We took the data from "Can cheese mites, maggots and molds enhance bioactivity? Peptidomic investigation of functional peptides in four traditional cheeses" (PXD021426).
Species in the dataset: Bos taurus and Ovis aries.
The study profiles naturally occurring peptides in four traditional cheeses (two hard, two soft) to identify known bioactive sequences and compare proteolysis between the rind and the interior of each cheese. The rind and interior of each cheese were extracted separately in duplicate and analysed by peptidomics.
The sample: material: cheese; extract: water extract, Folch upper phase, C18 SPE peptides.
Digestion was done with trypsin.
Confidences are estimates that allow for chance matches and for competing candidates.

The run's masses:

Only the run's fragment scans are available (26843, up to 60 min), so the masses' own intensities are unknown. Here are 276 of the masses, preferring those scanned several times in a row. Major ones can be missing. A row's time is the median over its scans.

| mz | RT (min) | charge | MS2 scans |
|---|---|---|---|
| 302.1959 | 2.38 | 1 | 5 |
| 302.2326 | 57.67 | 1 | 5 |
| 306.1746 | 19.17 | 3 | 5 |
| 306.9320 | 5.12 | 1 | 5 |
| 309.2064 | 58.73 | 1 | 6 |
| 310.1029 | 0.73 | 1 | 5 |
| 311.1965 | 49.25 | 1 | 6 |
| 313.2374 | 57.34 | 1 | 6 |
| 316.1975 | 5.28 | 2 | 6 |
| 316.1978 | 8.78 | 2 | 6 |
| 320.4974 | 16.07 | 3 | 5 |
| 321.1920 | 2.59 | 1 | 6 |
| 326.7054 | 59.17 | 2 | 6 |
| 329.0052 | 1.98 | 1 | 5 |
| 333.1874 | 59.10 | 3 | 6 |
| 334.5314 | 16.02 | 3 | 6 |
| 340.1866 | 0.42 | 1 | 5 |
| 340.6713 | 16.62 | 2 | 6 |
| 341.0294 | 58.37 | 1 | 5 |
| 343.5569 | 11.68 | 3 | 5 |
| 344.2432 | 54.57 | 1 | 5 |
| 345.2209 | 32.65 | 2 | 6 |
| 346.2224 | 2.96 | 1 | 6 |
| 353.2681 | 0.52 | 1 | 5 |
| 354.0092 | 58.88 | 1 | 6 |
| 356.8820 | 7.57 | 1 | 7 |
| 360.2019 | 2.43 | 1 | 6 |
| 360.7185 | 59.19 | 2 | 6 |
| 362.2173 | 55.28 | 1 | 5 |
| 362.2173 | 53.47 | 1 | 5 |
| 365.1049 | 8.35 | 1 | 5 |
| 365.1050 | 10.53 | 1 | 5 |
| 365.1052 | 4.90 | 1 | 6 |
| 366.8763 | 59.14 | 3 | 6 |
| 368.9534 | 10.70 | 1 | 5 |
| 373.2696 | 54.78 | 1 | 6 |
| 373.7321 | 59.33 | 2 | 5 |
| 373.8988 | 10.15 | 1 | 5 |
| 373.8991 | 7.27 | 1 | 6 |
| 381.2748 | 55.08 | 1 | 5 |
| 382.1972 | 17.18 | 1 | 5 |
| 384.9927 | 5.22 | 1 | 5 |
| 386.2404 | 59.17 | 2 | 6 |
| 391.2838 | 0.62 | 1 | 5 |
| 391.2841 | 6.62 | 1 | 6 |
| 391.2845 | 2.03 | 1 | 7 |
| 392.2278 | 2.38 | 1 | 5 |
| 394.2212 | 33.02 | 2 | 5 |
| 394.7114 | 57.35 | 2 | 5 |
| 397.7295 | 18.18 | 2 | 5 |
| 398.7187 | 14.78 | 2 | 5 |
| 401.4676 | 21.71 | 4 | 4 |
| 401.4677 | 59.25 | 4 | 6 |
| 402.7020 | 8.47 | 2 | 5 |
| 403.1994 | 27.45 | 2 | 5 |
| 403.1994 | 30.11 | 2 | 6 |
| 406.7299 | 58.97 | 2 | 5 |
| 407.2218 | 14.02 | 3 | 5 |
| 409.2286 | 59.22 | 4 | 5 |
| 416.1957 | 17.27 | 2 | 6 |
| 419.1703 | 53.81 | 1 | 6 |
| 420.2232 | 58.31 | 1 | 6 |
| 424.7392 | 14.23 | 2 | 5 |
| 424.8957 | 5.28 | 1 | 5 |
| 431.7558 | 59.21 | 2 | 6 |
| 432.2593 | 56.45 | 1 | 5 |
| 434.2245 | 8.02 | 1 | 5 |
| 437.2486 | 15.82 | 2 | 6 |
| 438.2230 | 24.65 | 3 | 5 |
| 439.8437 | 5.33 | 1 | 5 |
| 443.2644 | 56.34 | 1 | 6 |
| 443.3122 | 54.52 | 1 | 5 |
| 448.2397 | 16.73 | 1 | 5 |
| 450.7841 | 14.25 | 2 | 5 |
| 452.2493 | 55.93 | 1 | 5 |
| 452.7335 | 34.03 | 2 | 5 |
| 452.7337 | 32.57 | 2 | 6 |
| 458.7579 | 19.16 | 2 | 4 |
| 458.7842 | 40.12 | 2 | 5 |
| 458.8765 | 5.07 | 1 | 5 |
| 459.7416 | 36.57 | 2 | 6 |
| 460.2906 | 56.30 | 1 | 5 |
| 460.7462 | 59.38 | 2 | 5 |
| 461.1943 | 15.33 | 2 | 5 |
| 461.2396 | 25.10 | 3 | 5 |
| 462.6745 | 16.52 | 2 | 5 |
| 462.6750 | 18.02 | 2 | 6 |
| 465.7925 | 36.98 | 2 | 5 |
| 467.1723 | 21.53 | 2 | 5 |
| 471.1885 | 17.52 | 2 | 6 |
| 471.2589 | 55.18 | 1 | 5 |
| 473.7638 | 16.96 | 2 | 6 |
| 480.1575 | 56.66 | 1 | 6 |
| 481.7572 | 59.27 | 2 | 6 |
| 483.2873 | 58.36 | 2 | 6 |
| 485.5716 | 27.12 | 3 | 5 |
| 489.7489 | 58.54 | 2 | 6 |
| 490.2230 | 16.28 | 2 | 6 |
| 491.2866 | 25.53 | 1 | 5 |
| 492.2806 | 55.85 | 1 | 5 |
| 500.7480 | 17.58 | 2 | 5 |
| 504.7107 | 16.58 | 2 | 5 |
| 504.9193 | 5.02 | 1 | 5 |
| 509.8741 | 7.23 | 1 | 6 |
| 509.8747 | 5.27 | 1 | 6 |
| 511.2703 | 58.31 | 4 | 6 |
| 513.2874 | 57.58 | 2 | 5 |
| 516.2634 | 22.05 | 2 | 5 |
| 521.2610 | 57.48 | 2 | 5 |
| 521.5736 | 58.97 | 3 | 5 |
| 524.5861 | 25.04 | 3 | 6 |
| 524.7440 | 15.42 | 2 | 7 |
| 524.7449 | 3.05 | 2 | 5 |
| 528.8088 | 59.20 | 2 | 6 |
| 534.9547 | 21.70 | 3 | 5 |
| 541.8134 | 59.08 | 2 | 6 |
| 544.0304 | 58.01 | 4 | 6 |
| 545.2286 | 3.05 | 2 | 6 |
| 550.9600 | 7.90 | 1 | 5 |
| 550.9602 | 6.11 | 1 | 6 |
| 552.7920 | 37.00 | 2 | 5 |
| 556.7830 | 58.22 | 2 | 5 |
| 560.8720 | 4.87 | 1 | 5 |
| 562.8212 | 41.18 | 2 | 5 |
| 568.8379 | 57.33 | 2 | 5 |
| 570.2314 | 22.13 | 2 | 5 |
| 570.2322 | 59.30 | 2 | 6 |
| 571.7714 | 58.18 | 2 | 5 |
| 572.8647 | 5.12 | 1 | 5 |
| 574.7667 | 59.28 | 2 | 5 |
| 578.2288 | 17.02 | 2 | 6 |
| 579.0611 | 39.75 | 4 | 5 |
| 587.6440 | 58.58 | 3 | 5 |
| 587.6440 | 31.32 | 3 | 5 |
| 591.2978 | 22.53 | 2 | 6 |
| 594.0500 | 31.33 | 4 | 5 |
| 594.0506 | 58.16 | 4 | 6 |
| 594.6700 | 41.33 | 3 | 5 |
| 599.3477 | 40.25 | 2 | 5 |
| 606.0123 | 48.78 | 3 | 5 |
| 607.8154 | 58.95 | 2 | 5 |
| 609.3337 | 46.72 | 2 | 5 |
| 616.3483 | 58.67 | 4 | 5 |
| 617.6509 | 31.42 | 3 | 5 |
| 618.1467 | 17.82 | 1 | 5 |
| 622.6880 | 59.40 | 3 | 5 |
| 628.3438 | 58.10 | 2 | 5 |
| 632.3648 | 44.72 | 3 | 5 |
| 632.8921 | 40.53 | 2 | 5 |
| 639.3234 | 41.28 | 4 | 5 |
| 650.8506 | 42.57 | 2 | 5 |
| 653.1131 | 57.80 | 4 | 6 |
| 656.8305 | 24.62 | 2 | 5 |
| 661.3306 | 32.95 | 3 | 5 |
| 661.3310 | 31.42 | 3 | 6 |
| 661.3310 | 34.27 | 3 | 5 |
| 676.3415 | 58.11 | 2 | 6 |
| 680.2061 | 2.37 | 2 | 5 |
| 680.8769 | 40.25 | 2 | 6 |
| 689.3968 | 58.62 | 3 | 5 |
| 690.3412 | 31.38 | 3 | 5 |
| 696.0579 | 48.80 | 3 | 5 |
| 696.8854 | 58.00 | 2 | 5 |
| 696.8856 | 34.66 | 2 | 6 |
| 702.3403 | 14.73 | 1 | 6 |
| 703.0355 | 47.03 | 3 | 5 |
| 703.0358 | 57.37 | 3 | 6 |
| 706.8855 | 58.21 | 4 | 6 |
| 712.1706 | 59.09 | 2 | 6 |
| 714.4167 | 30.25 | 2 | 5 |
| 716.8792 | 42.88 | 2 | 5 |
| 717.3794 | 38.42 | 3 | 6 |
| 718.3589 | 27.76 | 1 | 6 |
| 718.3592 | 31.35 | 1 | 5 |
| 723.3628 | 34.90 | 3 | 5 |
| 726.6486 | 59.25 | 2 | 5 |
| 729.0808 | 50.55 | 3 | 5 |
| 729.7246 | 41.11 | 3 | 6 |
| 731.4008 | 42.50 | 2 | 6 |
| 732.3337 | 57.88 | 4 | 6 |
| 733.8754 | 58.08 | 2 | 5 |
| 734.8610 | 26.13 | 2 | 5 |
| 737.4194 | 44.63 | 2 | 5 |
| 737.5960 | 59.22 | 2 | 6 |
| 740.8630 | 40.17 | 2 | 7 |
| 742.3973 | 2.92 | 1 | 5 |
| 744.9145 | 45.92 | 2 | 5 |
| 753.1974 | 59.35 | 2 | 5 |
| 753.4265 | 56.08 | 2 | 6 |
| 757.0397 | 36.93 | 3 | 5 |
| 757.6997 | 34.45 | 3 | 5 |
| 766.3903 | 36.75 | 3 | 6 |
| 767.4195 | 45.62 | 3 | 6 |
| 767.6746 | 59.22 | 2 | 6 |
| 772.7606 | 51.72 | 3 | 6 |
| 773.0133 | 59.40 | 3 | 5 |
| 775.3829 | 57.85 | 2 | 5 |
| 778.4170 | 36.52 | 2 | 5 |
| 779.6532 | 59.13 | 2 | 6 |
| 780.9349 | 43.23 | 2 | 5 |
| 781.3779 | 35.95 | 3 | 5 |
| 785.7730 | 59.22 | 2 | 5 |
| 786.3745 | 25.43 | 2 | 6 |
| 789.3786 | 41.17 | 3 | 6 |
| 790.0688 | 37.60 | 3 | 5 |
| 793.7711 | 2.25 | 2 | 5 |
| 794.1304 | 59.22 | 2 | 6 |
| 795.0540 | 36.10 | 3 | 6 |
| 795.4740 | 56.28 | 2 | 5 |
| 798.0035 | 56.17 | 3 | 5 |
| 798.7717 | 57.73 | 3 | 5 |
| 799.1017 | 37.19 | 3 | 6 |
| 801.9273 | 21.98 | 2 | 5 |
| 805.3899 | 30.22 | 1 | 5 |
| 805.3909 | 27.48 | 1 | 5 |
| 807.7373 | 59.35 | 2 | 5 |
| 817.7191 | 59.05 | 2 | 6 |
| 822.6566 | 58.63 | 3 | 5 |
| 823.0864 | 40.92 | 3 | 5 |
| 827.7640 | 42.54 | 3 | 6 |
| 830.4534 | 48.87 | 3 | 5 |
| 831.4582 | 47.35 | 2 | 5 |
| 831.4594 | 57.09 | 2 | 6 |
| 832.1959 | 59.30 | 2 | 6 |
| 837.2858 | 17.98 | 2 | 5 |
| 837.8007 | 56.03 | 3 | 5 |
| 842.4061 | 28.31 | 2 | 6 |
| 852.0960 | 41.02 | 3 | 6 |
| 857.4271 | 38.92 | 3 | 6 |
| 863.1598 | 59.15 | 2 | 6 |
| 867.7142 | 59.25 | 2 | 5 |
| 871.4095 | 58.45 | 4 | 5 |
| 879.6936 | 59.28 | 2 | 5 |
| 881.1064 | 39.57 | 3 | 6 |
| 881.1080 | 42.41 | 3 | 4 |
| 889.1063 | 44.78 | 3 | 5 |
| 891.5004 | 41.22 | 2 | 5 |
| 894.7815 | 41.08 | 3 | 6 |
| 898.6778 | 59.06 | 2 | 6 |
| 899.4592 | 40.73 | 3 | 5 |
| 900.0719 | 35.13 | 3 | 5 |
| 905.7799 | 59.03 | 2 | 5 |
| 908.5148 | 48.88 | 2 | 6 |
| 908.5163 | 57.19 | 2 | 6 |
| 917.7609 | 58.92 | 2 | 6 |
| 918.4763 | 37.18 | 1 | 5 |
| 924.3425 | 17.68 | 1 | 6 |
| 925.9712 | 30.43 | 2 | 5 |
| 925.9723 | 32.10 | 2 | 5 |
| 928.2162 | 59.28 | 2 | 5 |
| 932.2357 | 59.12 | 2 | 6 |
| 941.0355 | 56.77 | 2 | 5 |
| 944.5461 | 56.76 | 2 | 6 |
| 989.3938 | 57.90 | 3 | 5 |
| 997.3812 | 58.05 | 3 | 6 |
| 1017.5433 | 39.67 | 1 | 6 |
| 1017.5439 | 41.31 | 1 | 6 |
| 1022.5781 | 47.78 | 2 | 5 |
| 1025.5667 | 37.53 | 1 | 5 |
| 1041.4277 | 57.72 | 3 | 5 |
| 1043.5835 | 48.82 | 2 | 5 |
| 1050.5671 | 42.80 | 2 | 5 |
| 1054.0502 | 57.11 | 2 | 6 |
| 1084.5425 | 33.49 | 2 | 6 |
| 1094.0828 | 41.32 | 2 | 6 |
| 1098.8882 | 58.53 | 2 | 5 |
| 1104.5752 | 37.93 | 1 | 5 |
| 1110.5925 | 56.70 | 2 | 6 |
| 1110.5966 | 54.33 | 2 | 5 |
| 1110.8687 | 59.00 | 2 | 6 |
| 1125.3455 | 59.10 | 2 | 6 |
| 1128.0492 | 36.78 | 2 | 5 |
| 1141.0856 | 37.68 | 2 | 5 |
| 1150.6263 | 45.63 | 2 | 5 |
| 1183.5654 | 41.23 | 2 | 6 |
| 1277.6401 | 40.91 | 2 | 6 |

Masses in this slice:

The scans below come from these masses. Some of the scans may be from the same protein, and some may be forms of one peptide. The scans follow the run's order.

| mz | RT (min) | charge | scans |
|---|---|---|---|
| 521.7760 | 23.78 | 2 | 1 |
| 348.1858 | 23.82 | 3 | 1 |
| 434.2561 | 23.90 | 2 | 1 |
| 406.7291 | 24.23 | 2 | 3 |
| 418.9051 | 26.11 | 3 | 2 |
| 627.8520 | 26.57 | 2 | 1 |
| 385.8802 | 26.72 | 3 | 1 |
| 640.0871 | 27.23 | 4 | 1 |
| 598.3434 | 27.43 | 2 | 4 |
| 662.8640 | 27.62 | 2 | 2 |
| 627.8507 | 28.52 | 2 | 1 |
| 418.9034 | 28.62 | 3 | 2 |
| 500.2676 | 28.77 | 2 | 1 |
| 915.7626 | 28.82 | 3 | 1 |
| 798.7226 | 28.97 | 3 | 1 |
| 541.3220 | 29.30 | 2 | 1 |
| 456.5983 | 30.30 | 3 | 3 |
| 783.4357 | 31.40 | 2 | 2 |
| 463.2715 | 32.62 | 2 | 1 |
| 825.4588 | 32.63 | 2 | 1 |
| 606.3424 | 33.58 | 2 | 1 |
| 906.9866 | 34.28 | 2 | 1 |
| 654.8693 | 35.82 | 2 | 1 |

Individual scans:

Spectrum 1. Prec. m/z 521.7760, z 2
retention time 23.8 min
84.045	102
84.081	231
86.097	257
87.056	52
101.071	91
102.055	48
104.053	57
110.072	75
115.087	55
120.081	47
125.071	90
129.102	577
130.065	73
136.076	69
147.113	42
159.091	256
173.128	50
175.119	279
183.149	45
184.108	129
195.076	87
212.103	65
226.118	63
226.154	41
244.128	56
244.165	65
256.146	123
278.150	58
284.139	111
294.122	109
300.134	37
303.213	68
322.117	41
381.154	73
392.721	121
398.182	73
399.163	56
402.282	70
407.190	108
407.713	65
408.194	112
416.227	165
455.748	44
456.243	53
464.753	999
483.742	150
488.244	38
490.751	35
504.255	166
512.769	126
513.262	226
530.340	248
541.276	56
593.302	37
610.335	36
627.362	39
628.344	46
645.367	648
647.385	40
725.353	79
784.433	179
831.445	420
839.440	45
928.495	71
Sequences that fit:
1. NPWDQVKR | very high
Assigned peaks:
m/z 84.045: imm. Q-NH3
m/z 84.081: imm. K-NH3
m/z 87.056: a1
m/z 101.071: imm. Q
m/z 159.091: imm. W
m/z 175.119: y1
m/z 184.108: a2
m/z 195.076: b2-NH3
m/z 212.103: b2
m/z 256.146: internal PW-CO
m/z 284.139: internal PW
m/z 303.213: y2
m/z 381.154: b3-NH3
m/z 398.182: b3
m/z 399.163: internal PWD
m/z 402.282: y3
m/z 407.713: y6-NH3 2+
m/z 416.227: y6 2+
m/z 455.748: y7-H2O 2+
m/z 456.243: y7-NH3 2+
m/z 464.753: y7 2+
m/z 512.769: precursor-H2O 2+
m/z 513.262: precursor-NH3 2+
m/z 530.340: y4
m/z 627.362: y5-H2O
m/z 628.344: y5-NH3
m/z 645.367: y5
m/z 831.445: y6
m/z 928.495: y7

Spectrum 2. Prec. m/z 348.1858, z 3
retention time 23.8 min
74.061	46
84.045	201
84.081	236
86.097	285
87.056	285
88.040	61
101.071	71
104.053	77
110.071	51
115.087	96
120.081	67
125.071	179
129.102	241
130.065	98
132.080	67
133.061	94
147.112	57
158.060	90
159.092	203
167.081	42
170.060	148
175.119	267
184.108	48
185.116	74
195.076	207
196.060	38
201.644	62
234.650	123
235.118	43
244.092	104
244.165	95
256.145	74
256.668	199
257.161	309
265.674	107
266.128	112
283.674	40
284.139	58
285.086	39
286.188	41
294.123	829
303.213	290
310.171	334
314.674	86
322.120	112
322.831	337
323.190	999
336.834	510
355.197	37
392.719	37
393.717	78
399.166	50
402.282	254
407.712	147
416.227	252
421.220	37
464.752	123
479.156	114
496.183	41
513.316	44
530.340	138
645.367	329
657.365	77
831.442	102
The same neutral mass as scan 1, in a different charge state and at about the same time. The peaks in common include that scan's y1, y2, y3, y4, y5, y6, y6 2+ and y7 2+.
Sequences that fit:
1. NPWDQVKR | very high
Assigned peaks:
m/z 84.045: imm. Q-NH3
m/z 84.081: imm. K-NH3
m/z 87.056: a1
m/z 88.040: imm. D
m/z 101.071: imm. Q
m/z 159.092: imm. W
m/z 175.119: y1
m/z 184.108: a2
m/z 195.076: b2-NH3
m/z 201.644: y3 2+
m/z 244.092: internal DQ
m/z 256.145: internal PW-CO
m/z 257.161: y4-NH3 2+
m/z 265.674: y4 2+
m/z 284.139: internal PW
m/z 286.188: y2-NH3
m/z 303.213: y2
m/z 310.171: y7 3+
m/z 314.674: y5-NH3 2+
m/z 323.190: y5 2+
m/z 399.166: internal PWD
m/z 402.282: y3
m/z 407.712: y6-NH3 2+
m/z 416.227: y6 2+
m/z 464.752: y7 2+
m/z 496.183: b4-NH3
m/z 513.316: y4-NH3
m/z 530.340: y4
m/z 645.367: y5
m/z 831.442: y6

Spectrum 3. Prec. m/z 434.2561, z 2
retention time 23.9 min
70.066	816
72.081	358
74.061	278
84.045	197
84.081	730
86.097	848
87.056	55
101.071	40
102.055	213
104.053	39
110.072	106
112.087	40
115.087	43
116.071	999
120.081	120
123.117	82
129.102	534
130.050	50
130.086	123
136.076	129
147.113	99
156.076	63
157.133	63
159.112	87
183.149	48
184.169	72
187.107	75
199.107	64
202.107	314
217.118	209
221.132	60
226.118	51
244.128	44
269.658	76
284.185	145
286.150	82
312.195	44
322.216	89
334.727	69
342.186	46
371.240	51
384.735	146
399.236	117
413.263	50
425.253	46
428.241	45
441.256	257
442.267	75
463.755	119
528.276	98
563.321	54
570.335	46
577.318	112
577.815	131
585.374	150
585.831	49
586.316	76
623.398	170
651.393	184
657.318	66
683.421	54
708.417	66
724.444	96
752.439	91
Sequences that fit:
1. RNAVPITP | high
Assigned peaks:
m/z 70.066: imm. P
m/z 72.081: imm. V
m/z 74.061: imm. T
m/z 86.097: imm. L/I
m/z 87.056: imm. N
m/z 112.087: imm. R-NH3
m/z 116.071: y1
m/z 199.107: y2-H2O
m/z 217.118: y2
m/z 221.132: b4 2+
m/z 269.658: b5 2+
m/z 312.195: y3-H2O
m/z 342.186: b3
m/z 413.263: a4
m/z 425.253: precursor-H2O 2+
m/z 441.256: b4
m/z 623.398: a6
m/z 651.393: b6
m/z 724.444: a7
m/z 752.439: b7

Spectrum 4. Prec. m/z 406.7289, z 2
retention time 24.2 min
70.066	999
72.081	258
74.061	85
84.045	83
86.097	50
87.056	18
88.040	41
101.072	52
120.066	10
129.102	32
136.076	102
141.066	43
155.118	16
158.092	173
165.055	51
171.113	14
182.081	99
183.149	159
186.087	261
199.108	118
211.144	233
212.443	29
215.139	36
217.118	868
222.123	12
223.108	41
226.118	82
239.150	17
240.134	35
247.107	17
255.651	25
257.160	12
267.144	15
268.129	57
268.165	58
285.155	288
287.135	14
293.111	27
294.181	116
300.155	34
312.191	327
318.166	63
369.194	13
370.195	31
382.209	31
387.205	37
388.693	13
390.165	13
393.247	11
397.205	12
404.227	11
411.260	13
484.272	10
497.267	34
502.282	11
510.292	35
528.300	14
Sequences that fit:
1. NAVPITPT | very high
Assigned peaks:
m/z 70.066: imm. P
m/z 72.081: imm. V
m/z 74.061: imm. T
m/z 86.097: imm. L/I
m/z 87.056: a1
m/z 120.066: y1
m/z 158.092: a2
m/z 171.113: internal AV
m/z 183.149: internal PI-CO
m/z 186.087: b2
m/z 199.108: y2-H2O
m/z 211.144: internal PI
m/z 215.139: internal IT
m/z 217.118: y2
m/z 257.160: a3
m/z 267.144: b3-H2O
m/z 268.129: b3-NH3
m/z 268.165: internal AVP
m/z 285.155: b3
m/z 294.181: internal PIT-H2O
m/z 300.155: y3-H2O
m/z 312.191: internal PIT
m/z 318.166: y3
m/z 382.209: b4
m/z 411.260: internal VPIT
m/z 510.292: y5-H2O
m/z 528.300: y5

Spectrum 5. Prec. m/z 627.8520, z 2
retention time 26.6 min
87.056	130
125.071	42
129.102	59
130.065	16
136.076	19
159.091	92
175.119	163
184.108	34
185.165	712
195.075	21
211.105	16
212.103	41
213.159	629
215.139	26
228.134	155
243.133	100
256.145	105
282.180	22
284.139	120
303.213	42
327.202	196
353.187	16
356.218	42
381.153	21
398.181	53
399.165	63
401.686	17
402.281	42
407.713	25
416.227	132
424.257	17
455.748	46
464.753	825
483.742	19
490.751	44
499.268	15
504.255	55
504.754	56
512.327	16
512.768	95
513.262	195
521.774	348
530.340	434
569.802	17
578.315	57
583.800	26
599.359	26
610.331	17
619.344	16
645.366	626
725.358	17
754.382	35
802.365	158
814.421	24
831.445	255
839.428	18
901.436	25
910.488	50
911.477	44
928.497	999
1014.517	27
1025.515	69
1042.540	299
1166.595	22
Compared with scan 1, the neutral mass is about 212.15 Da heavier. Recurring here: scan 1's y2, y3, y4, y5, y6, y6 2+, y7 and y7 2+. Moved by the same mass: that scan's b2 to 424.257 (b4 here), b3 to 610.331 (b5 here).
Sequences that fit:
1. VLNPWDQVKR | very high
Assigned peaks:
m/z 87.056: imm. N
m/z 159.091: imm. W
m/z 175.119: y1
m/z 184.108: internal NP-CO
m/z 185.165: a2
m/z 212.103: internal NP
m/z 213.159: b2
m/z 228.134: internal LN
m/z 256.145: internal PW-CO
m/z 284.139: internal PW
m/z 303.213: y2
m/z 327.202: b3
m/z 398.181: internal NPW
m/z 399.165: internal PWD
m/z 402.281: y3
m/z 407.713: y6-NH3 2+
m/z 416.227: y6 2+
m/z 424.257: b4
m/z 455.748: y7-H2O 2+
m/z 464.753: y7 2+
m/z 512.327: y4-H2O
m/z 512.768: y8-H2O 2+
m/z 513.262: y8-NH3 2+
m/z 521.774: y8 2+
m/z 530.340: y4
m/z 569.802: y9-NH3 2+
m/z 578.315: y9 2+
m/z 610.331: b5
m/z 645.366: y5
m/z 725.358: b6
m/z 754.382: internal PWDQVK
m/z 814.421: y6-NH3
m/z 831.445: y6
m/z 910.488: y7-H2O
m/z 911.477: y7-NH3
m/z 928.497: y7
m/z 1025.515: y8-NH3
m/z 1042.540: y8

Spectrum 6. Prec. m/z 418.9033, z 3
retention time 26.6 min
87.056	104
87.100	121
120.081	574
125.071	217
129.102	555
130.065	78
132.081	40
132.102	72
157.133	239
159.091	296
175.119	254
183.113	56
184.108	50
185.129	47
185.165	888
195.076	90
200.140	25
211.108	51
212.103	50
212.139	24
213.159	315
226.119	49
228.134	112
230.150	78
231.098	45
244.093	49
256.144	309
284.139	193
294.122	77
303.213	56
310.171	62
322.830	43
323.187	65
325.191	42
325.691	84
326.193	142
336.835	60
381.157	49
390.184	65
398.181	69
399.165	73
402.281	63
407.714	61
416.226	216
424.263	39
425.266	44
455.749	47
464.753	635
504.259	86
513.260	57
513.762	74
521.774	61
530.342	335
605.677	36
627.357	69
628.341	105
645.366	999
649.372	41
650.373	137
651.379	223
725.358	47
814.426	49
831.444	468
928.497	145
The same neutral mass as scan 5, in a different charge state and at about the same time. The peaks in common include that scan's y3, y4, y5, y6, y6 2+, y7, y7 2+ and y8 2+.
Sequences that fit:
1. VLNPWDQVKR | very high
Assigned peaks:
m/z 87.056: imm. N
m/z 159.091: imm. W
m/z 175.119: y1
m/z 184.108: internal NP-CO
m/z 185.165: a2
m/z 200.140: internal LN-CO
m/z 212.103: internal NP
m/z 213.159: b2
m/z 228.134: internal LN
m/z 244.093: internal DQ
m/z 256.144: internal PW-CO
m/z 284.139: internal PW
m/z 303.213: y2
m/z 310.171: y7 3+
m/z 323.187: y5 2+
m/z 398.181: internal NPW
m/z 399.165: internal PWD
m/z 402.281: y3
m/z 407.714: y6-NH3 2+
m/z 416.226: y6 2+
m/z 455.749: y7-H2O 2+
m/z 464.753: y7 2+
m/z 513.260: y8-NH3 2+
m/z 521.774: y8 2+
m/z 530.342: y4
m/z 627.357: y5-H2O
m/z 628.341: y5-NH3
m/z 645.366: y5
m/z 725.358: b6
m/z 814.426: y6-NH3
m/z 831.444: y6
m/z 928.497: y7

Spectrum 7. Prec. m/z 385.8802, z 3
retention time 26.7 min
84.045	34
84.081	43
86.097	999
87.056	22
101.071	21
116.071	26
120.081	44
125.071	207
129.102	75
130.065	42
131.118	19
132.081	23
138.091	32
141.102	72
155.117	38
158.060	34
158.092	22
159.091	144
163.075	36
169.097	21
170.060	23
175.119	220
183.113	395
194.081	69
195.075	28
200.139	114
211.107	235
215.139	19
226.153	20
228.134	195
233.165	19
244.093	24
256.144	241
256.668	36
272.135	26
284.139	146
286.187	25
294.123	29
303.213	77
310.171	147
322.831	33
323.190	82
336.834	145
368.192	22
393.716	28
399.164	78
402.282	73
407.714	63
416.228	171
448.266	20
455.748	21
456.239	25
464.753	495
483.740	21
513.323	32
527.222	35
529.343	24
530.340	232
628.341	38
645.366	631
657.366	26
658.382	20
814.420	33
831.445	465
Against scan 6, this peptide measures about 99.07 Da lighter. The peaks in common include that scan's y3, y4, y5, y5 2+, y6, y6 2+, y7 2+ and y7 3+.
Sequences that fit:
1. LNPWDQVKR | very high
Assigned peaks:
m/z 84.045: imm. Q-NH3
m/z 84.081: imm. K-NH3
m/z 86.097: imm. L/I
m/z 87.056: imm. N
m/z 101.071: imm. Q
m/z 158.092: y1-NH3
m/z 159.091: imm. W
m/z 175.119: y1
m/z 200.139: a2
m/z 211.107: b2-NH3
m/z 228.134: b2
m/z 244.093: internal DQ
m/z 256.144: internal PW-CO
m/z 284.139: internal PW
m/z 286.187: y2-NH3
m/z 303.213: y2
m/z 310.171: y7 3+
m/z 323.190: y5 2+
m/z 399.164: internal PWD
m/z 402.282: y3
m/z 407.714: y6-NH3 2+
m/z 416.228: y6 2+
m/z 455.748: y7-H2O 2+
m/z 456.239: y7-NH3 2+
m/z 464.753: y7 2+
m/z 527.222: internal PWDQ
m/z 530.340: y4
m/z 628.341: y5-NH3
m/z 645.366: y5
m/z 814.420: y6-NH3
m/z 831.445: y6

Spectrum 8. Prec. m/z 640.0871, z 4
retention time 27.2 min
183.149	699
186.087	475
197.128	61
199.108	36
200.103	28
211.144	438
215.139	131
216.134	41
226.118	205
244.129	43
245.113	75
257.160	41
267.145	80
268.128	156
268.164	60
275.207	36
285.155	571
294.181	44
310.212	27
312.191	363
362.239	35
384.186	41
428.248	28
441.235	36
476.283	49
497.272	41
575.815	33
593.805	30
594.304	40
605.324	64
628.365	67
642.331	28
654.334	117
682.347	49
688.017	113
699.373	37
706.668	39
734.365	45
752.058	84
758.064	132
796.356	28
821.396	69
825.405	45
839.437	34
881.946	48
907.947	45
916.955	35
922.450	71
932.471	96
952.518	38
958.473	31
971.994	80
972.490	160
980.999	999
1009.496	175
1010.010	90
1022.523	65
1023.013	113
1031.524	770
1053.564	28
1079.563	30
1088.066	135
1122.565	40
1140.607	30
Sequences that fit:
1. NAVPITPTLNREQLSTSEENSKK selected as M+1 | very high
Assigned peaks:
m/z 183.149: internal PI-CO
m/z 186.087: b2
m/z 197.128: internal VP
m/z 199.108: internal TP
m/z 211.144: internal PI
m/z 215.139: internal IT
m/z 216.134: internal SK
m/z 257.160: a3
m/z 267.145: b3-H2O
m/z 268.128: b3-NH3
m/z 268.164: internal AVP
m/z 275.207: y2
m/z 285.155: b3
m/z 294.181: internal PIT-H2O
m/z 310.212: internal VPI
m/z 312.191: internal PIT
m/z 362.239: y3
m/z 476.283: y4
m/z 605.324: y5
m/z 654.334: y17 3+
m/z 688.017: y18 3+
m/z 734.365: y6
m/z 758.064: y20 3+
m/z 821.396: y7
m/z 825.405: y14 2+
m/z 881.946: y15 2+
m/z 922.450: y8
m/z 932.471: y16 2+
m/z 971.994: y17-H2O 2+
m/z 972.490: y17-NH3 2+
m/z 980.999: y17 2+
m/z 1022.523: y18-H2O 2+
m/z 1023.013: y18-NH3 2+
m/z 1031.524: y18 2+
m/z 1079.563: y19-NH3 2+
m/z 1088.066: y19 2+
m/z 1122.565: y10

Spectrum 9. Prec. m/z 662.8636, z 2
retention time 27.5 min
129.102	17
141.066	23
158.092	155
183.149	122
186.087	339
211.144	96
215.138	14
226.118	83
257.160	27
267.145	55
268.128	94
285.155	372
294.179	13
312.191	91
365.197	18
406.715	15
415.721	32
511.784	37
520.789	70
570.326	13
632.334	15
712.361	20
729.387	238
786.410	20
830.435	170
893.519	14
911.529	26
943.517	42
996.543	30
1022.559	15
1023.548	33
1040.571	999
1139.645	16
Compared with scan 4, the neutral mass is about 512.27 Da heavier. Recurring here: scan 4's b2 and b3. Shifted by that mass: that scan's y1 to 632.334 (y5 here), y2 to 729.387 (y6 here), y3 to 830.435 (y7 here), y5 to 1040.571 (y9 here).
Sequences that fit:
1. NAVPITPTLNRE | very high
Assigned peaks:
m/z 158.092: a2
m/z 183.149: internal PI-CO
m/z 186.087: b2
m/z 211.144: internal PI
m/z 215.138: internal IT
m/z 257.160: a3
m/z 267.145: b3-H2O
m/z 268.128: b3-NH3
m/z 285.155: b3
m/z 294.179: internal PIT-H2O
m/z 312.191: internal PIT
m/z 365.197: y6 2+
m/z 406.715: y7-H2O 2+
m/z 415.721: y7 2+
m/z 511.784: y9-H2O 2+
m/z 520.789: y9 2+
m/z 570.326: y10 2+
m/z 632.334: y5
m/z 712.361: y6-NH3
m/z 729.387: y6
m/z 830.435: y7
m/z 943.517: y8
m/z 1022.559: y9-H2O
m/z 1023.548: y9-NH3
m/z 1040.571: y9
m/z 1139.645: y10

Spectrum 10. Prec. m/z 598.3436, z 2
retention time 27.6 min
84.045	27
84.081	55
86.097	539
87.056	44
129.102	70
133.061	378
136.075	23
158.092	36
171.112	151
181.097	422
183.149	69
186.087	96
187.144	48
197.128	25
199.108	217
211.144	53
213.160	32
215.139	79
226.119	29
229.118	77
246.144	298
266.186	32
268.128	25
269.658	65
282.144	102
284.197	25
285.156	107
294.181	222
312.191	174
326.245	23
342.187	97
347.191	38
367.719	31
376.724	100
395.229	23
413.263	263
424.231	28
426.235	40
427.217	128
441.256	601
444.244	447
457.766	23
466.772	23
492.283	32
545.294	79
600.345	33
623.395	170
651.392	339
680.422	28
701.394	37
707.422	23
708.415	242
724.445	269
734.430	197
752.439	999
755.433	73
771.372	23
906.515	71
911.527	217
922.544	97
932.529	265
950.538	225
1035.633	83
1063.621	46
Compared with scan 3, this peptide measures about 328.18 Da heavier. The peaks in common include scan 3's b3, b4, b5 2+, b6 and b7. Shifted by that mass: that scan's y1 to 444.244 (y4 here), y2 to 545.294 (y5 here).
Sequences that fit:
1. RNAVPITPTLN | very high
Assigned peaks:
m/z 86.097: imm. L/I
m/z 87.056: imm. N
m/z 133.061: y1
m/z 158.092: internal NA-CO
m/z 171.112: internal AV
m/z 181.097: internal TP-H2O
m/z 183.149: internal PI-CO
m/z 186.087: internal NA
m/z 187.144: internal IT-CO
m/z 197.128: internal VP
m/z 199.108: internal TP
m/z 211.144: internal PI
m/z 215.139: internal IT
m/z 229.118: y2-NH3
m/z 246.144: y2
m/z 269.658: b5 2+
m/z 285.156: internal NAV
m/z 294.181: internal PIT-H2O
m/z 312.191: internal PIT
m/z 342.187: b3
m/z 347.191: y3
m/z 367.719: b7-H2O 2+
m/z 376.724: b7 2+
m/z 413.263: a4
m/z 424.231: b4-NH3
m/z 426.235: y4-H2O
m/z 427.217: y4-NH3
m/z 441.256: b4
m/z 444.244: y4
m/z 466.772: b9-H2O 2+
m/z 545.294: y5
m/z 623.395: a6
m/z 651.392: b6
m/z 724.445: a7
m/z 734.430: b7-H2O
m/z 752.439: b7
m/z 755.433: y7
m/z 922.544: a9
m/z 932.529: b9-H2O
m/z 950.538: b9
m/z 1035.633: a10
m/z 1063.621: b10

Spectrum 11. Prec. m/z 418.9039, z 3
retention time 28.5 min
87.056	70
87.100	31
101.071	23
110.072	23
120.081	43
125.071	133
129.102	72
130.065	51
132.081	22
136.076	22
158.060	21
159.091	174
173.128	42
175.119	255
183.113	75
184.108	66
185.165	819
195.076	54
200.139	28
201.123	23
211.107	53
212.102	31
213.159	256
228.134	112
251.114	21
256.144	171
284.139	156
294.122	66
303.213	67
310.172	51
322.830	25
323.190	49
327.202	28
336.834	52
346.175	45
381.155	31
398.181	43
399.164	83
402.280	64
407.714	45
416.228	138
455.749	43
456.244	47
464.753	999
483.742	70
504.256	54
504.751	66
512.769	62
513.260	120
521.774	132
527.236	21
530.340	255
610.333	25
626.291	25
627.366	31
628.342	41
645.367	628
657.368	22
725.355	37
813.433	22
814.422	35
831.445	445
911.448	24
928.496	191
Same neutral mass as scan 5, in a different charge state, but 2 min later. Recurring here: that scan's y3, y4, y5, y6, y6 2+, y7, y7 2+ and y8 2+.
Sequences that fit:
1. VLNPWDQVKR | very high
Assigned peaks:
m/z 87.056: imm. N
m/z 101.071: imm. Q
m/z 159.091: imm. W
m/z 175.119: y1
m/z 184.108: internal NP-CO
m/z 185.165: a2
m/z 200.139: internal LN-CO
m/z 212.102: internal NP
m/z 213.159: b2
m/z 228.134: internal LN
m/z 256.144: internal PW-CO
m/z 284.139: internal PW
m/z 303.213: y2
m/z 310.172: y7 3+
m/z 323.190: y5 2+
m/z 327.202: b3
m/z 398.181: internal NPW
m/z 399.164: internal PWD
m/z 402.280: y3
m/z 407.714: y6-NH3 2+
m/z 416.228: y6 2+
m/z 455.749: y7-H2O 2+
m/z 456.244: y7-NH3 2+
m/z 464.753: y7 2+
m/z 512.769: y8-H2O 2+
m/z 513.260: y8-NH3 2+
m/z 521.774: y8 2+
m/z 530.340: y4
m/z 610.333: b5
m/z 626.291: internal PWDQV
m/z 628.342: y5-NH3
m/z 645.367: y5
m/z 725.355: b6
m/z 813.433: y6-H2O
m/z 814.422: y6-NH3
m/z 831.445: y6
m/z 928.496: y7

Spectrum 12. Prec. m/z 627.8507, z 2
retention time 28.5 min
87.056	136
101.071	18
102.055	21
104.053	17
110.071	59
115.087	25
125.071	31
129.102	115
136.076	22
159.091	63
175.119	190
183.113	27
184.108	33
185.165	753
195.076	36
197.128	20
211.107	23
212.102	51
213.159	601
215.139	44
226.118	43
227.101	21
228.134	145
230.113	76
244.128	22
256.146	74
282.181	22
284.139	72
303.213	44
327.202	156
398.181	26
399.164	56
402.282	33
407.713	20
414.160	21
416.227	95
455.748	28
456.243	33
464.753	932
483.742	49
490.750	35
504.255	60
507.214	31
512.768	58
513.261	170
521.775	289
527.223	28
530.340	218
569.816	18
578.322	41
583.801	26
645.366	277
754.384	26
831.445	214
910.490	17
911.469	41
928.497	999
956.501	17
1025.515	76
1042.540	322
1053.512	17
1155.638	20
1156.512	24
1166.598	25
The same neutral mass as scan 6, in a different charge state, but 2 min later. Shared peaks include that scan's y3, y4, y5, y6, y6 2+, y7, y7 2+ and y8 2+.
Sequences that fit:
1. VLNPWDQVKR | very high
Assigned peaks:
m/z 87.056: imm. N
m/z 101.071: imm. Q
m/z 159.091: imm. W
m/z 175.119: y1
m/z 184.108: internal NP-CO
m/z 185.165: a2
m/z 212.102: internal NP
m/z 213.159: b2
m/z 228.134: internal LN
m/z 256.146: internal PW-CO
m/z 284.139: internal PW
m/z 303.213: y2
m/z 327.202: b3
m/z 398.181: internal NPW
m/z 399.164: internal PWD
m/z 402.282: y3
m/z 407.713: y6-NH3 2+
m/z 416.227: y6 2+
m/z 455.748: y7-H2O 2+
m/z 456.243: y7-NH3 2+
m/z 464.753: y7 2+
m/z 512.768: y8-H2O 2+
m/z 513.261: y8-NH3 2+
m/z 521.775: y8 2+
m/z 527.223: internal PWDQ
m/z 530.340: y4
m/z 578.322: y9 2+
m/z 645.366: y5
m/z 754.384: internal PWDQVK
m/z 831.445: y6
m/z 910.490: y7-H2O
m/z 911.469: y7-NH3
m/z 928.497: y7
m/z 1025.515: y8-NH3
m/z 1042.540: y8

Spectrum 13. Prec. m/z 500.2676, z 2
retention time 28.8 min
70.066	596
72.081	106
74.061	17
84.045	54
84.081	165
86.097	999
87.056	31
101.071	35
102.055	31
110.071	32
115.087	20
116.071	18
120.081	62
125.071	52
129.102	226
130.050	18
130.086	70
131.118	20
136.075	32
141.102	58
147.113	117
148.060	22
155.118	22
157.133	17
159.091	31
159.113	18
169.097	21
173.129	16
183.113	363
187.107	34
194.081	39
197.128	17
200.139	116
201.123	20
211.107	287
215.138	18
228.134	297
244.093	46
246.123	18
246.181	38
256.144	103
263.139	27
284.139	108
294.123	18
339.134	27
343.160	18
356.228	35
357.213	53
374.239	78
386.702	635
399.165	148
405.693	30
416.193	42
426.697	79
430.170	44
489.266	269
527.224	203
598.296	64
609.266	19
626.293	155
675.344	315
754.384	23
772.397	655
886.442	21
Compared with scan 7, the neutral mass is about 156.10 Da lighter. Shared peaks include scan 7's b2. Moved by the same mass: that scan's y2 to 147.113 (y1 here), y3 to 246.181 (y2 here), y4 to 374.239 (y3 here), y5 to 489.266 (y4 here), y6 to 675.344 (y5 here).
Sequences that fit:
1. LNPWDQVK | very high
Assigned peaks:
m/z 70.066: imm. P
m/z 72.081: imm. V
m/z 84.045: imm. Q-NH3
m/z 84.081: imm. K-NH3
m/z 86.097: imm. L/I
m/z 87.056: imm. N
m/z 101.071: imm. Q
m/z 129.102: y1-H2O
m/z 130.086: y1-NH3
m/z 147.113: y1
m/z 159.091: imm. W
m/z 200.139: a2
m/z 211.107: b2-NH3
m/z 228.134: b2
m/z 244.093: internal DQ
m/z 246.181: y2
m/z 256.144: internal PW-CO
m/z 284.139: internal PW
m/z 343.160: internal DQV
m/z 356.228: y3-H2O
m/z 357.213: y3-NH3
m/z 374.239: y3
m/z 386.702: y6 2+
m/z 399.165: internal PWD
m/z 430.170: internal WDQ
m/z 489.266: y4
m/z 527.224: internal PWDQ
m/z 598.296: a5
m/z 609.266: b5-NH3
m/z 626.293: b5
m/z 675.344: y5
m/z 754.384: y6-H2O
m/z 772.397: y6
m/z 886.442: y7

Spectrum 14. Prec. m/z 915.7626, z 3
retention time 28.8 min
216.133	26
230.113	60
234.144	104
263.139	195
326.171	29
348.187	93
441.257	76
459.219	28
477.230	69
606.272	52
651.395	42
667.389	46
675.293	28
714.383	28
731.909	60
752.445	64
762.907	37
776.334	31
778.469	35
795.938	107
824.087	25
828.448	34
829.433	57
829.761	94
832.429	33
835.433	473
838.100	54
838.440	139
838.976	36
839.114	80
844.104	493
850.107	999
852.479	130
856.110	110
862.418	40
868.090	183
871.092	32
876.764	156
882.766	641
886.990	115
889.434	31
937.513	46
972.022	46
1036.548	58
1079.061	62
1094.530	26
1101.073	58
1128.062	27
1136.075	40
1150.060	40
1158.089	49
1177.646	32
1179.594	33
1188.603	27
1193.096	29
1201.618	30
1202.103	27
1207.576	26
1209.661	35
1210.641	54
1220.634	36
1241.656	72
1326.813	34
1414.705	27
Sequences that fit:
1. RNAVPITPTLNREQLS(+79.97)TS(+79.97)EENSK selected as M+1 | high
Assigned peaks:
m/z 216.133: y2-H2O
m/z 230.113: y4-H2O 2+
m/z 234.144: y2
m/z 348.187: y3
m/z 441.257: b4
m/z 459.219: y4-H2O
m/z 477.230: y4
m/z 606.272: y5
m/z 651.395: b6
m/z 667.389: b12 2+
m/z 675.293: y6-H3PO4
m/z 731.909: b13 2+
m/z 752.445: b7
m/z 776.334: y7-H3PO4
m/z 795.938: b14 2+
m/z 852.479: b15 2+
m/z 882.766: precursor-H3PO4 3+
m/z 886.990: b16-H3PO4 2+
m/z 937.513: b17-H3PO4 2+
m/z 1150.060: b20-H3PO4 2+

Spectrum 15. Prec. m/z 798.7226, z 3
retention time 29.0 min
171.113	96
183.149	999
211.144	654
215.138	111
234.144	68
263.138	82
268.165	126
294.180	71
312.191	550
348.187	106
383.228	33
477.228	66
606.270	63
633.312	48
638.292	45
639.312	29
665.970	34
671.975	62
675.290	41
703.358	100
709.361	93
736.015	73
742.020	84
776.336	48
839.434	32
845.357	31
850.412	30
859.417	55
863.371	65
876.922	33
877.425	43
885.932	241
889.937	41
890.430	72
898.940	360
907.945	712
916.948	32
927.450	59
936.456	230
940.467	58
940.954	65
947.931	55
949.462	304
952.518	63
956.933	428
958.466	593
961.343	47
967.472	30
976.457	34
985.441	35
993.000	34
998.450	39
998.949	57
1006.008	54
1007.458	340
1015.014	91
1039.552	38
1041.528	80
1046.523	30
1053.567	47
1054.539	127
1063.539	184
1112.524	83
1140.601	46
Sequences that fit:
1. AVPITPTLNREQLSTS(+79.97)EENSK | moderate
2. AVPITPTLNREQLS(+79.97)TSEENSK | very low
3. AVPITPTLNREQLST(+79.97)SEENSK | very low
Assigned peaks (best match):
m/z 171.113: b2
m/z 183.149: internal PI-CO
m/z 211.144: internal PI
m/z 215.138: internal IT
m/z 234.144: y2
m/z 268.165: b3
m/z 294.180: internal PIT-H2O
m/z 312.191: internal PIT
m/z 348.187: y3
m/z 477.228: y4
m/z 606.270: y5
m/z 675.290: y6-H3PO4
m/z 742.020: y19 3+
m/z 776.336: y7-H3PO4
m/z 859.417: y15-H3PO4 2+
m/z 863.371: y8-H3PO4
m/z 885.932: b16-H2O 2+
m/z 907.945: y16-H3PO4 2+
m/z 947.931: y16-H2O 2+
m/z 956.933: y16 2+
m/z 958.466: y17-H3PO4 2+
m/z 961.343: y8
m/z 976.457: y9-H3PO4
m/z 998.450: y17-H2O 2+
m/z 998.949: y17-NH3 2+
m/z 1007.458: y17 2+
m/z 1015.014: y18-H3PO4 2+
m/z 1063.539: y19-H3PO4 2+
m/z 1112.524: y19 2+

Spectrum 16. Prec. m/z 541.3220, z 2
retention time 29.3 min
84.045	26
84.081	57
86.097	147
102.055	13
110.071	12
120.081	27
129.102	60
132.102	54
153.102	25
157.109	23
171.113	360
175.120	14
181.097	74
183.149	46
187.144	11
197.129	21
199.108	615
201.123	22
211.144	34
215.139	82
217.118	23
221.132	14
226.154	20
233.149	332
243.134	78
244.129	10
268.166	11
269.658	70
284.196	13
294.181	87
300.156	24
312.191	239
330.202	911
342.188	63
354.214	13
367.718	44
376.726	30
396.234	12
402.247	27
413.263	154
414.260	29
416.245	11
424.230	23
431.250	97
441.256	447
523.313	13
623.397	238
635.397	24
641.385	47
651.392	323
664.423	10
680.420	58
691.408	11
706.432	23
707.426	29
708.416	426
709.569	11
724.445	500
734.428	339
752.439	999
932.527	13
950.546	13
Relative to scan 10, this peptide measures about 114.04 Da lighter. Recurring here: scan 10's b3, b4, b5 2+, b6, b7, b7 2+ and b9. Shifted by that mass: that scan's y2 to 132.102 (y1 here), y3 to 233.149 (y2 here), y4 to 330.202 (y3 here), y5 to 431.250 (y4 here), y7 to 641.385 (y6 here).
Sequences that fit:
1. RNAVPITPTL | very high
Assigned peaks:
m/z 86.097: imm. L/I
m/z 132.102: y1
m/z 171.113: internal AV
m/z 181.097: internal TP-H2O
m/z 183.149: internal PI-CO
m/z 197.129: internal VP
m/z 199.108: internal TP
m/z 211.144: internal PI
m/z 215.139: y2-H2O
m/z 233.149: y2
m/z 268.166: internal AVP
m/z 269.658: b5 2+
m/z 300.156: internal TPT
m/z 312.191: y3-H2O
m/z 330.202: y3
m/z 342.188: b3
m/z 367.718: b7-H2O 2+
m/z 376.726: b7 2+
m/z 413.263: a4
m/z 416.245: b8-H2O 2+
m/z 424.230: b4-NH3
m/z 431.250: y4
m/z 441.256: b4
m/z 623.397: a6
m/z 641.385: y6
m/z 651.392: b6
m/z 724.445: a7
m/z 734.428: b7-H2O
m/z 752.439: b7
m/z 932.527: b9-H2O
m/z 950.546: b9

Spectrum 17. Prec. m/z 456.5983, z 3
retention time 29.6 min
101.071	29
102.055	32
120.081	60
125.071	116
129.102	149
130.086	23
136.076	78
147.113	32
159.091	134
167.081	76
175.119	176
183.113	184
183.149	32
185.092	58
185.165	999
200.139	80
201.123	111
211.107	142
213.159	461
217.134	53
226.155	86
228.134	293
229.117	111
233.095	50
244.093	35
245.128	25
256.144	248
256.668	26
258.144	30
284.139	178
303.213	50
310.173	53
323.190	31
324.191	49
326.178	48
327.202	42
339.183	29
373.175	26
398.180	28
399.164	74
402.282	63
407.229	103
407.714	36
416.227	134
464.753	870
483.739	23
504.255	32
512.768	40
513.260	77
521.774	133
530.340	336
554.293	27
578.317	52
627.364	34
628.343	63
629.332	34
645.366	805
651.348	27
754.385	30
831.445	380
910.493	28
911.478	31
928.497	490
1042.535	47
Against scan 11, this peptide measures about 113.08 Da heavier. Recurring here: scan 11's y4, y5, y5 2+, y6, y6 2+, y7, y7 2+ and y8 2+.
Sequences that fit:
1. IVLNPWDQVKR | very high
Assigned peaks:
m/z 101.071: imm. Q
m/z 159.091: imm. W
m/z 175.119: y1
m/z 185.165: a2
m/z 200.139: internal LN-CO
m/z 213.159: b2
m/z 228.134: internal LN
m/z 244.093: internal DQ
m/z 256.144: internal PW-CO
m/z 284.139: internal PW
m/z 303.213: y2
m/z 323.190: y5 2+
m/z 327.202: internal VLN
m/z 398.180: internal NPW
m/z 399.164: internal PWD
m/z 402.282: y3
m/z 407.714: y6-NH3 2+
m/z 416.227: y6 2+
m/z 464.753: y7 2+
m/z 512.768: y8-H2O 2+
m/z 513.260: y8-NH3 2+
m/z 521.774: y8 2+
m/z 530.340: y4
m/z 578.317: y9 2+
m/z 628.343: y5-NH3
m/z 645.366: y5
m/z 754.385: internal PWDQVK
m/z 831.445: y6
m/z 910.493: y7-H2O
m/z 911.478: y7-NH3
m/z 928.497: y7
m/z 1042.535: y8

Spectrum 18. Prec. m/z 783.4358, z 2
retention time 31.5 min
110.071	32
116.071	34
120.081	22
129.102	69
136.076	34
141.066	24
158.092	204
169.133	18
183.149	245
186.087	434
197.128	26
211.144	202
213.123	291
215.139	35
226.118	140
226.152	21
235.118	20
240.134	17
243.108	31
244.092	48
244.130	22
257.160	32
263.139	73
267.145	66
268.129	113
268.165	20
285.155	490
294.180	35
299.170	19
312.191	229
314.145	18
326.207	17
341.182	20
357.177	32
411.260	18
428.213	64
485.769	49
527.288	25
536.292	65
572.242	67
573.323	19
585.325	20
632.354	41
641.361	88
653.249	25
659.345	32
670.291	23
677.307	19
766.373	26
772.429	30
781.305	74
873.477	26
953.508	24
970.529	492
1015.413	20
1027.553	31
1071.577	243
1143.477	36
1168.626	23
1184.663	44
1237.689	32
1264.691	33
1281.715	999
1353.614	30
Compared with scan 9, the neutral mass is about 241.14 Da heavier. Recurring here: scan 9's b2 and b3. Shifted by that mass, divided by the ion's charge: scan 9's y5 to 873.477 (y7 here), y6 to 970.529 (y8 here), y6 2+ to 485.769 (y8 2+ here), y7 to 1071.577 (y9 here), y7 2+ to 536.292 (y9 2+ here).
Sequences that fit:
1. NAVPITPTLNREQL | very high
Assigned peaks:
m/z 158.092: a2
m/z 169.133: internal VP-CO
m/z 183.149: internal PI-CO
m/z 186.087: b2
m/z 197.128: internal VP
m/z 211.144: internal PI
m/z 215.139: internal IT
m/z 257.160: a3
m/z 267.145: b3-H2O
m/z 268.129: b3-NH3
m/z 268.165: internal AVP
m/z 285.155: b3
m/z 294.180: internal PIT-H2O
m/z 312.191: internal PIT
m/z 411.260: internal VPIT
m/z 485.769: y8 2+
m/z 527.288: y4-H2O
m/z 536.292: y9 2+
m/z 632.354: y11-H2O 2+
m/z 641.361: y11 2+
m/z 659.345: y5
m/z 772.429: y6
m/z 873.477: y7
m/z 953.508: y8-NH3
m/z 970.529: y8
m/z 1071.577: y9
m/z 1184.663: y10
m/z 1264.691: y11-NH3
m/z 1281.715: y11

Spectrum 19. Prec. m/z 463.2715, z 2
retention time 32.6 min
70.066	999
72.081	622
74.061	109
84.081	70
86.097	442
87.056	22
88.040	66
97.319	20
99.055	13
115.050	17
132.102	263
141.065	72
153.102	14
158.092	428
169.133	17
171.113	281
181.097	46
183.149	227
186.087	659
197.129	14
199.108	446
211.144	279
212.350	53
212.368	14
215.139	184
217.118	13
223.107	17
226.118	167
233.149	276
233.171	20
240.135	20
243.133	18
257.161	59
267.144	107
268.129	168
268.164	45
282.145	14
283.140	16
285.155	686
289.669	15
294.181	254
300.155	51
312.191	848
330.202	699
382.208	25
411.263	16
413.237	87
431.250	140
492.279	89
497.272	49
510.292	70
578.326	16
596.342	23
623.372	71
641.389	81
Against scan 4, the neutral mass is about 113.09 Da heavier. Shared peaks include scan 4's b2, b3 and b4. Shifted by that mass: scan 4's y1 to 233.149 (y2 here), y2 to 330.202 (y3 here), y3 to 431.250 (y4 here), y5 to 641.389 (y6 here).
Sequences that fit:
1. NAVPITPTL | very high
Assigned peaks:
m/z 70.066: imm. P
m/z 72.081: imm. V
m/z 74.061: imm. T
m/z 86.097: imm. L/I
m/z 87.056: a1
m/z 132.102: y1
m/z 158.092: a2
m/z 169.133: internal VP-CO
m/z 171.113: internal AV
m/z 181.097: internal TP-H2O
m/z 183.149: internal PI-CO
m/z 186.087: b2
m/z 197.129: internal VP
m/z 199.108: internal TP
m/z 211.144: internal PI
m/z 215.139: y2-H2O
m/z 233.149: y2
m/z 257.161: a3
m/z 267.144: b3-H2O
m/z 268.129: b3-NH3
m/z 268.164: internal AVP
m/z 282.145: internal TPT-H2O
m/z 285.155: b3
m/z 300.155: internal TPT
m/z 312.191: y3-H2O
m/z 330.202: y3
m/z 382.208: b4
m/z 411.263: internal VPIT
m/z 413.237: y4-H2O
m/z 431.250: y4
m/z 510.292: internal PITPT
m/z 578.326: b6-H2O
m/z 596.342: b6
m/z 623.372: y6-H2O
m/z 641.389: y6

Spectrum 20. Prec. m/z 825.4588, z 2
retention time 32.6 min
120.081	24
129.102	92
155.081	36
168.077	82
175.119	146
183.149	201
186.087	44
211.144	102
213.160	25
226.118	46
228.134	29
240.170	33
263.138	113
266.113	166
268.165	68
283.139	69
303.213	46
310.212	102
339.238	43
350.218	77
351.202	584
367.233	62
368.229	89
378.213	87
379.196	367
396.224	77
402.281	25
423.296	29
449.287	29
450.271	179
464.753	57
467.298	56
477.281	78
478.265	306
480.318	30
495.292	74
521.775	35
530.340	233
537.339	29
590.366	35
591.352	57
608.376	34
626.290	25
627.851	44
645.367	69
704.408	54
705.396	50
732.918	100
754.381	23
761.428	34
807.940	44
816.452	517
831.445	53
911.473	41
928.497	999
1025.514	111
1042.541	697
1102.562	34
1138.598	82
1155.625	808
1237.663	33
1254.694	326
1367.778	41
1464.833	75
Relative to scan 17, this peptide measures about 282.13 Da heavier. Recurring here: scan 17's y3, y4, y5, y6, y7, y7 2+, y8 and y8 2+. Moved by the same mass: that scan's b2 to 495.292 (b5 here).
Sequences that fit:
1. QGPIVLNPWDQVKR | very high
Assigned peaks:
m/z 155.081: internal GP
m/z 168.077: b2-H2O
m/z 175.119: y1
m/z 183.149: internal PI-CO
m/z 186.087: b2
m/z 211.144: internal PI
m/z 213.160: internal IV
m/z 228.134: internal LN
m/z 266.113: b3-NH3
m/z 268.165: internal GPI
m/z 283.139: b3
m/z 303.213: y2
m/z 310.212: internal PIV
m/z 367.233: internal GPIV
m/z 368.229: a4
m/z 378.213: b4-H2O
m/z 379.196: b4-NH3
m/z 396.224: b4
m/z 402.281: y3
m/z 423.296: internal PIVL
m/z 464.753: y7 2+
m/z 467.298: a5
m/z 477.281: b5-H2O
m/z 478.265: b5-NH3
m/z 495.292: b5
m/z 521.775: y8 2+
m/z 530.340: y4
m/z 537.339: internal PIVLN
m/z 590.366: b6-H2O
m/z 591.352: b6-NH3
m/z 608.376: b6
m/z 626.290: internal PWDQV
m/z 627.851: y10 2+
m/z 645.367: y5
m/z 704.408: b7-H2O
m/z 705.396: b7-NH3
m/z 732.918: y12 2+
m/z 761.428: y13 2+
m/z 816.452: precursor-H2O 2+
m/z 831.445: y6
m/z 911.473: y7-NH3
m/z 928.497: y7
m/z 1025.514: y8-NH3
m/z 1042.541: y8
m/z 1102.562: b10-H2O
m/z 1138.598: y9-NH3
m/z 1155.625: y9
m/z 1237.663: y10-NH3
m/z 1254.694: y10
m/z 1367.778: y11
m/z 1464.833: y12

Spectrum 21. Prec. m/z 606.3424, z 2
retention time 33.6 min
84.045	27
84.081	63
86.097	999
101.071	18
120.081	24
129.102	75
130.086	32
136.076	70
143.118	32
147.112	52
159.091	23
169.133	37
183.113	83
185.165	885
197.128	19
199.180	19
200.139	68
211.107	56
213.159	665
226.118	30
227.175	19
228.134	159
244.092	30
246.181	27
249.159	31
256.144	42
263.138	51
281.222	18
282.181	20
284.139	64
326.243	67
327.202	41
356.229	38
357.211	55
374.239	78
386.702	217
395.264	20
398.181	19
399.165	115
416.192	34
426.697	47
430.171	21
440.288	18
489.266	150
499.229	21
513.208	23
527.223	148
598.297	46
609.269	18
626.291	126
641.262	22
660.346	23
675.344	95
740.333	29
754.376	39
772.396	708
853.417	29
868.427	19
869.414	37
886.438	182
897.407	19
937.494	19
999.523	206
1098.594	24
Compared with scan 17, the neutral mass is about 156.10 Da lighter. The peaks in common include that scan's b2. Moved by the same mass: that scan's y2 to 147.112 (y1 here), y3 to 246.181 (y2 here), y4 to 374.239 (y3 here), y5 to 489.266 (y4 here), y6 to 675.344 (y5 here).
Sequences that fit:
1. IVLNPWDQVK | very high
Assigned peaks:
m/z 84.045: imm. Q-NH3
m/z 84.081: imm. K-NH3
m/z 86.097: imm. L/I
m/z 101.071: imm. Q
m/z 129.102: y1-H2O
m/z 130.086: y1-NH3
m/z 147.112: y1
m/z 159.091: imm. W
m/z 185.165: a2
m/z 200.139: internal LN-CO
m/z 213.159: b2
m/z 228.134: internal LN
m/z 244.092: internal DQ
m/z 246.181: y2
m/z 256.144: internal PW-CO
m/z 284.139: internal PW
m/z 326.243: b3
m/z 327.202: internal VLN
m/z 356.229: y3-H2O
m/z 357.211: y3-NH3
m/z 374.239: y3
m/z 386.702: y6 2+
m/z 398.181: internal NPW
m/z 399.165: internal PWD
m/z 430.171: internal WDQ
m/z 440.288: b4
m/z 489.266: y4
m/z 513.208: internal NPWD
m/z 527.223: internal PWDQ
m/z 626.291: internal PWDQV
m/z 675.344: y5
m/z 772.396: y6
m/z 868.427: y7-H2O
m/z 869.414: y7-NH3
m/z 886.438: y7
m/z 999.523: y8
m/z 1098.594: y9

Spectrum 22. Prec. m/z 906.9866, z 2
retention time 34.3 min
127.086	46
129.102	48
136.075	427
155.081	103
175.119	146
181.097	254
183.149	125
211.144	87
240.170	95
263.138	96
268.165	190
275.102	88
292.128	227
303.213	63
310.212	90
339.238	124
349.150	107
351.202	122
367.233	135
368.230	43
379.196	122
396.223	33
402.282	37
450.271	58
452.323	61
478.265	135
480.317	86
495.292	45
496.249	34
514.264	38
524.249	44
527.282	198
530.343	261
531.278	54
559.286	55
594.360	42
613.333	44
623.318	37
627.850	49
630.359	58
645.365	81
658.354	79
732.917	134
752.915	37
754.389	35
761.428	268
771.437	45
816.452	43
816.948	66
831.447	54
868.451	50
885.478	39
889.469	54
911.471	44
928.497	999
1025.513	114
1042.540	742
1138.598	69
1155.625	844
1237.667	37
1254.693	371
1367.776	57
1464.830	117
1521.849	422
Compared with scan 20, this peptide measures about 163.06 Da heavier. The peaks in common include that scan's y8, y9, y10, y10 2+, y11, y12, y12 2+ and y13 2+. Moved by the same mass: scan 20's b2 to 349.150 (b3 here), b4 to 559.286 (b5 here), b5 to 658.354 (b6 here), b6 to 771.437 (b7 here).
Sequences that fit:
1. YQGPIVLNPWDQVKR | high
Assigned peaks:
m/z 127.086: internal GP-CO
m/z 136.075: imm. Y
m/z 155.081: internal GP
m/z 175.119: y1
m/z 183.149: internal PI-CO
m/z 211.144: internal PI
m/z 268.165: internal GPI
m/z 275.102: b2-NH3
m/z 292.128: b2
m/z 303.213: y2
m/z 310.212: internal PIV
m/z 349.150: b3
m/z 367.233: internal GPIV
m/z 396.223: internal QGPI
m/z 402.282: y3
m/z 530.343: y4
m/z 559.286: b5
m/z 627.850: y10 2+
m/z 630.359: a6
m/z 645.365: y5
m/z 658.354: b6
m/z 732.917: y12 2+
m/z 752.915: y13-NH3 2+
m/z 754.389: internal PWDQVK
m/z 761.428: y13 2+
m/z 771.437: b7
m/z 816.452: y14-H2O 2+
m/z 816.948: y14-NH3 2+
m/z 831.447: y6
m/z 868.451: b8-NH3
m/z 885.478: b8
m/z 911.471: y7-NH3
m/z 928.497: y7
m/z 1025.513: y8-NH3
m/z 1042.540: y8
m/z 1138.598: y9-NH3
m/z 1155.625: y9
m/z 1237.667: y10-NH3
m/z 1254.693: y10
m/z 1367.776: y11
m/z 1464.830: y12
m/z 1521.849: y13

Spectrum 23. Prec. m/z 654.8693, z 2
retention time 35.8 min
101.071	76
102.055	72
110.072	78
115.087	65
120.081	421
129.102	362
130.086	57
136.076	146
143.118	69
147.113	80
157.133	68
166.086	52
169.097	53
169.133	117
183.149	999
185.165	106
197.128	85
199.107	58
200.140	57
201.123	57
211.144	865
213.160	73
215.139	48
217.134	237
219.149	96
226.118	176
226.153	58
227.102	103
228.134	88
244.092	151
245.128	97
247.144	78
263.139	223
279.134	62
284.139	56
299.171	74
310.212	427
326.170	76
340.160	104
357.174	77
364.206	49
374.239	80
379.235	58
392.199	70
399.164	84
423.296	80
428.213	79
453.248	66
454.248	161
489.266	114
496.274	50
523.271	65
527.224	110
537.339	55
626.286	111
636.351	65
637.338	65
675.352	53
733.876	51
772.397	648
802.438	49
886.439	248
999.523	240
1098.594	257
Relative to scan 21, the neutral mass is about 97.05 Da heavier. Shared peaks include scan 21's y1, y3, y4, y5, y6, y7, y8 and y9. Shifted by that mass: scan 21's b2 to 310.212 (b3 here), b3 to 423.296 (b4 here), b4 to 537.339 (b5 here).
Sequences that fit:
1. PIVLNPWDQVK | very high
Assigned peaks:
m/z 101.071: imm. Q
m/z 129.102: y1-H2O
m/z 130.086: y1-NH3
m/z 147.113: y1
m/z 183.149: a2
m/z 185.165: internal IV-CO
m/z 200.140: internal LN-CO
m/z 211.144: b2
m/z 213.160: internal IV
m/z 228.134: internal LN
m/z 244.092: internal DQ
m/z 284.139: internal PW
m/z 310.212: b3
m/z 374.239: y3
m/z 399.164: internal PWD
m/z 423.296: b4
m/z 489.266: y4
m/z 527.224: internal PWDQ
m/z 537.339: b5
m/z 675.352: y5
m/z 772.397: y6
m/z 886.439: y7
m/z 999.523: y8
m/z 1098.594: y9

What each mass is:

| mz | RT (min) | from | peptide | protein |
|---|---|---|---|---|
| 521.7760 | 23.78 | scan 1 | NPWDQVKR | CSN1S2 |
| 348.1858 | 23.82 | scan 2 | NPWDQVKR | CSN1S2 |
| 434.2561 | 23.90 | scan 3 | RNAVPITP | CSN1S2 |
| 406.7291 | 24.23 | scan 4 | NAVPITPT | CSN1S2 |
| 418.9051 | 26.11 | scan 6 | VLNPWDQVKR | CSN1S2 |
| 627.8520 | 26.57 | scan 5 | VLNPWDQVKR | CSN1S2 |
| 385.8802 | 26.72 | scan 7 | LNPWDQVKR | CSN1S2 |
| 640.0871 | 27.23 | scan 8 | NAVPITPTLNREQLSTSEENSKK selected as M+1 | CSN1S2 |
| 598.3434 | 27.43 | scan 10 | RNAVPITPTLN | CSN1S2 |
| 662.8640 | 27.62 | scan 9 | NAVPITPTLNRE | CSN1S2 |
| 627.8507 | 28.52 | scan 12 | VLNPWDQVKR | CSN1S2 |
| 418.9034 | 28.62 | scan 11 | VLNPWDQVKR | CSN1S2 |
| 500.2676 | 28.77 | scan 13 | LNPWDQVK | CSN1S2 |
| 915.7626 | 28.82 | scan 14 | RNAVPITPTLNREQLS(+79.97)TS(+79.97)EENSK selected as M+1 | CSN1S2 |
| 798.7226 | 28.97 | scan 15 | AVPITPTLNREQLSTS(+79.97)EENSK (site uncertain) | CSN1S2 |
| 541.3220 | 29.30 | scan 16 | RNAVPITPTL | CSN1S2 |
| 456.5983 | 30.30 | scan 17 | IVLNPWDQVKR | CSN1S2 |
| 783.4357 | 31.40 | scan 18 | NAVPITPTLNREQL | CSN1S2 |
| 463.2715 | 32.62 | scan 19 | NAVPITPTL | CSN1S2 |
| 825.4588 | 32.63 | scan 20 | QGPIVLNPWDQVKR | CSN1S2 |
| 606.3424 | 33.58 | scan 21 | IVLNPWDQVK | CSN1S2 |
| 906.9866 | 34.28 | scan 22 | YQGPIVLNPWDQVKR | CSN1S2 |
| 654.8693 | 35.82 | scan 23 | PIVLNPWDQVK | CSN1S2 |

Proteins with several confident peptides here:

- Scans 1, 2, 3, 4, 5, 6, 7, 8, 9, 10, 11, 12, 13, 14, 15, 16, 17, 18, 19, 20, 21, 22 and 23: 19 peptides of Alpha-S2-casein (CSN1S2, P02663). These scans cover residues 115-152 of its 222 residues.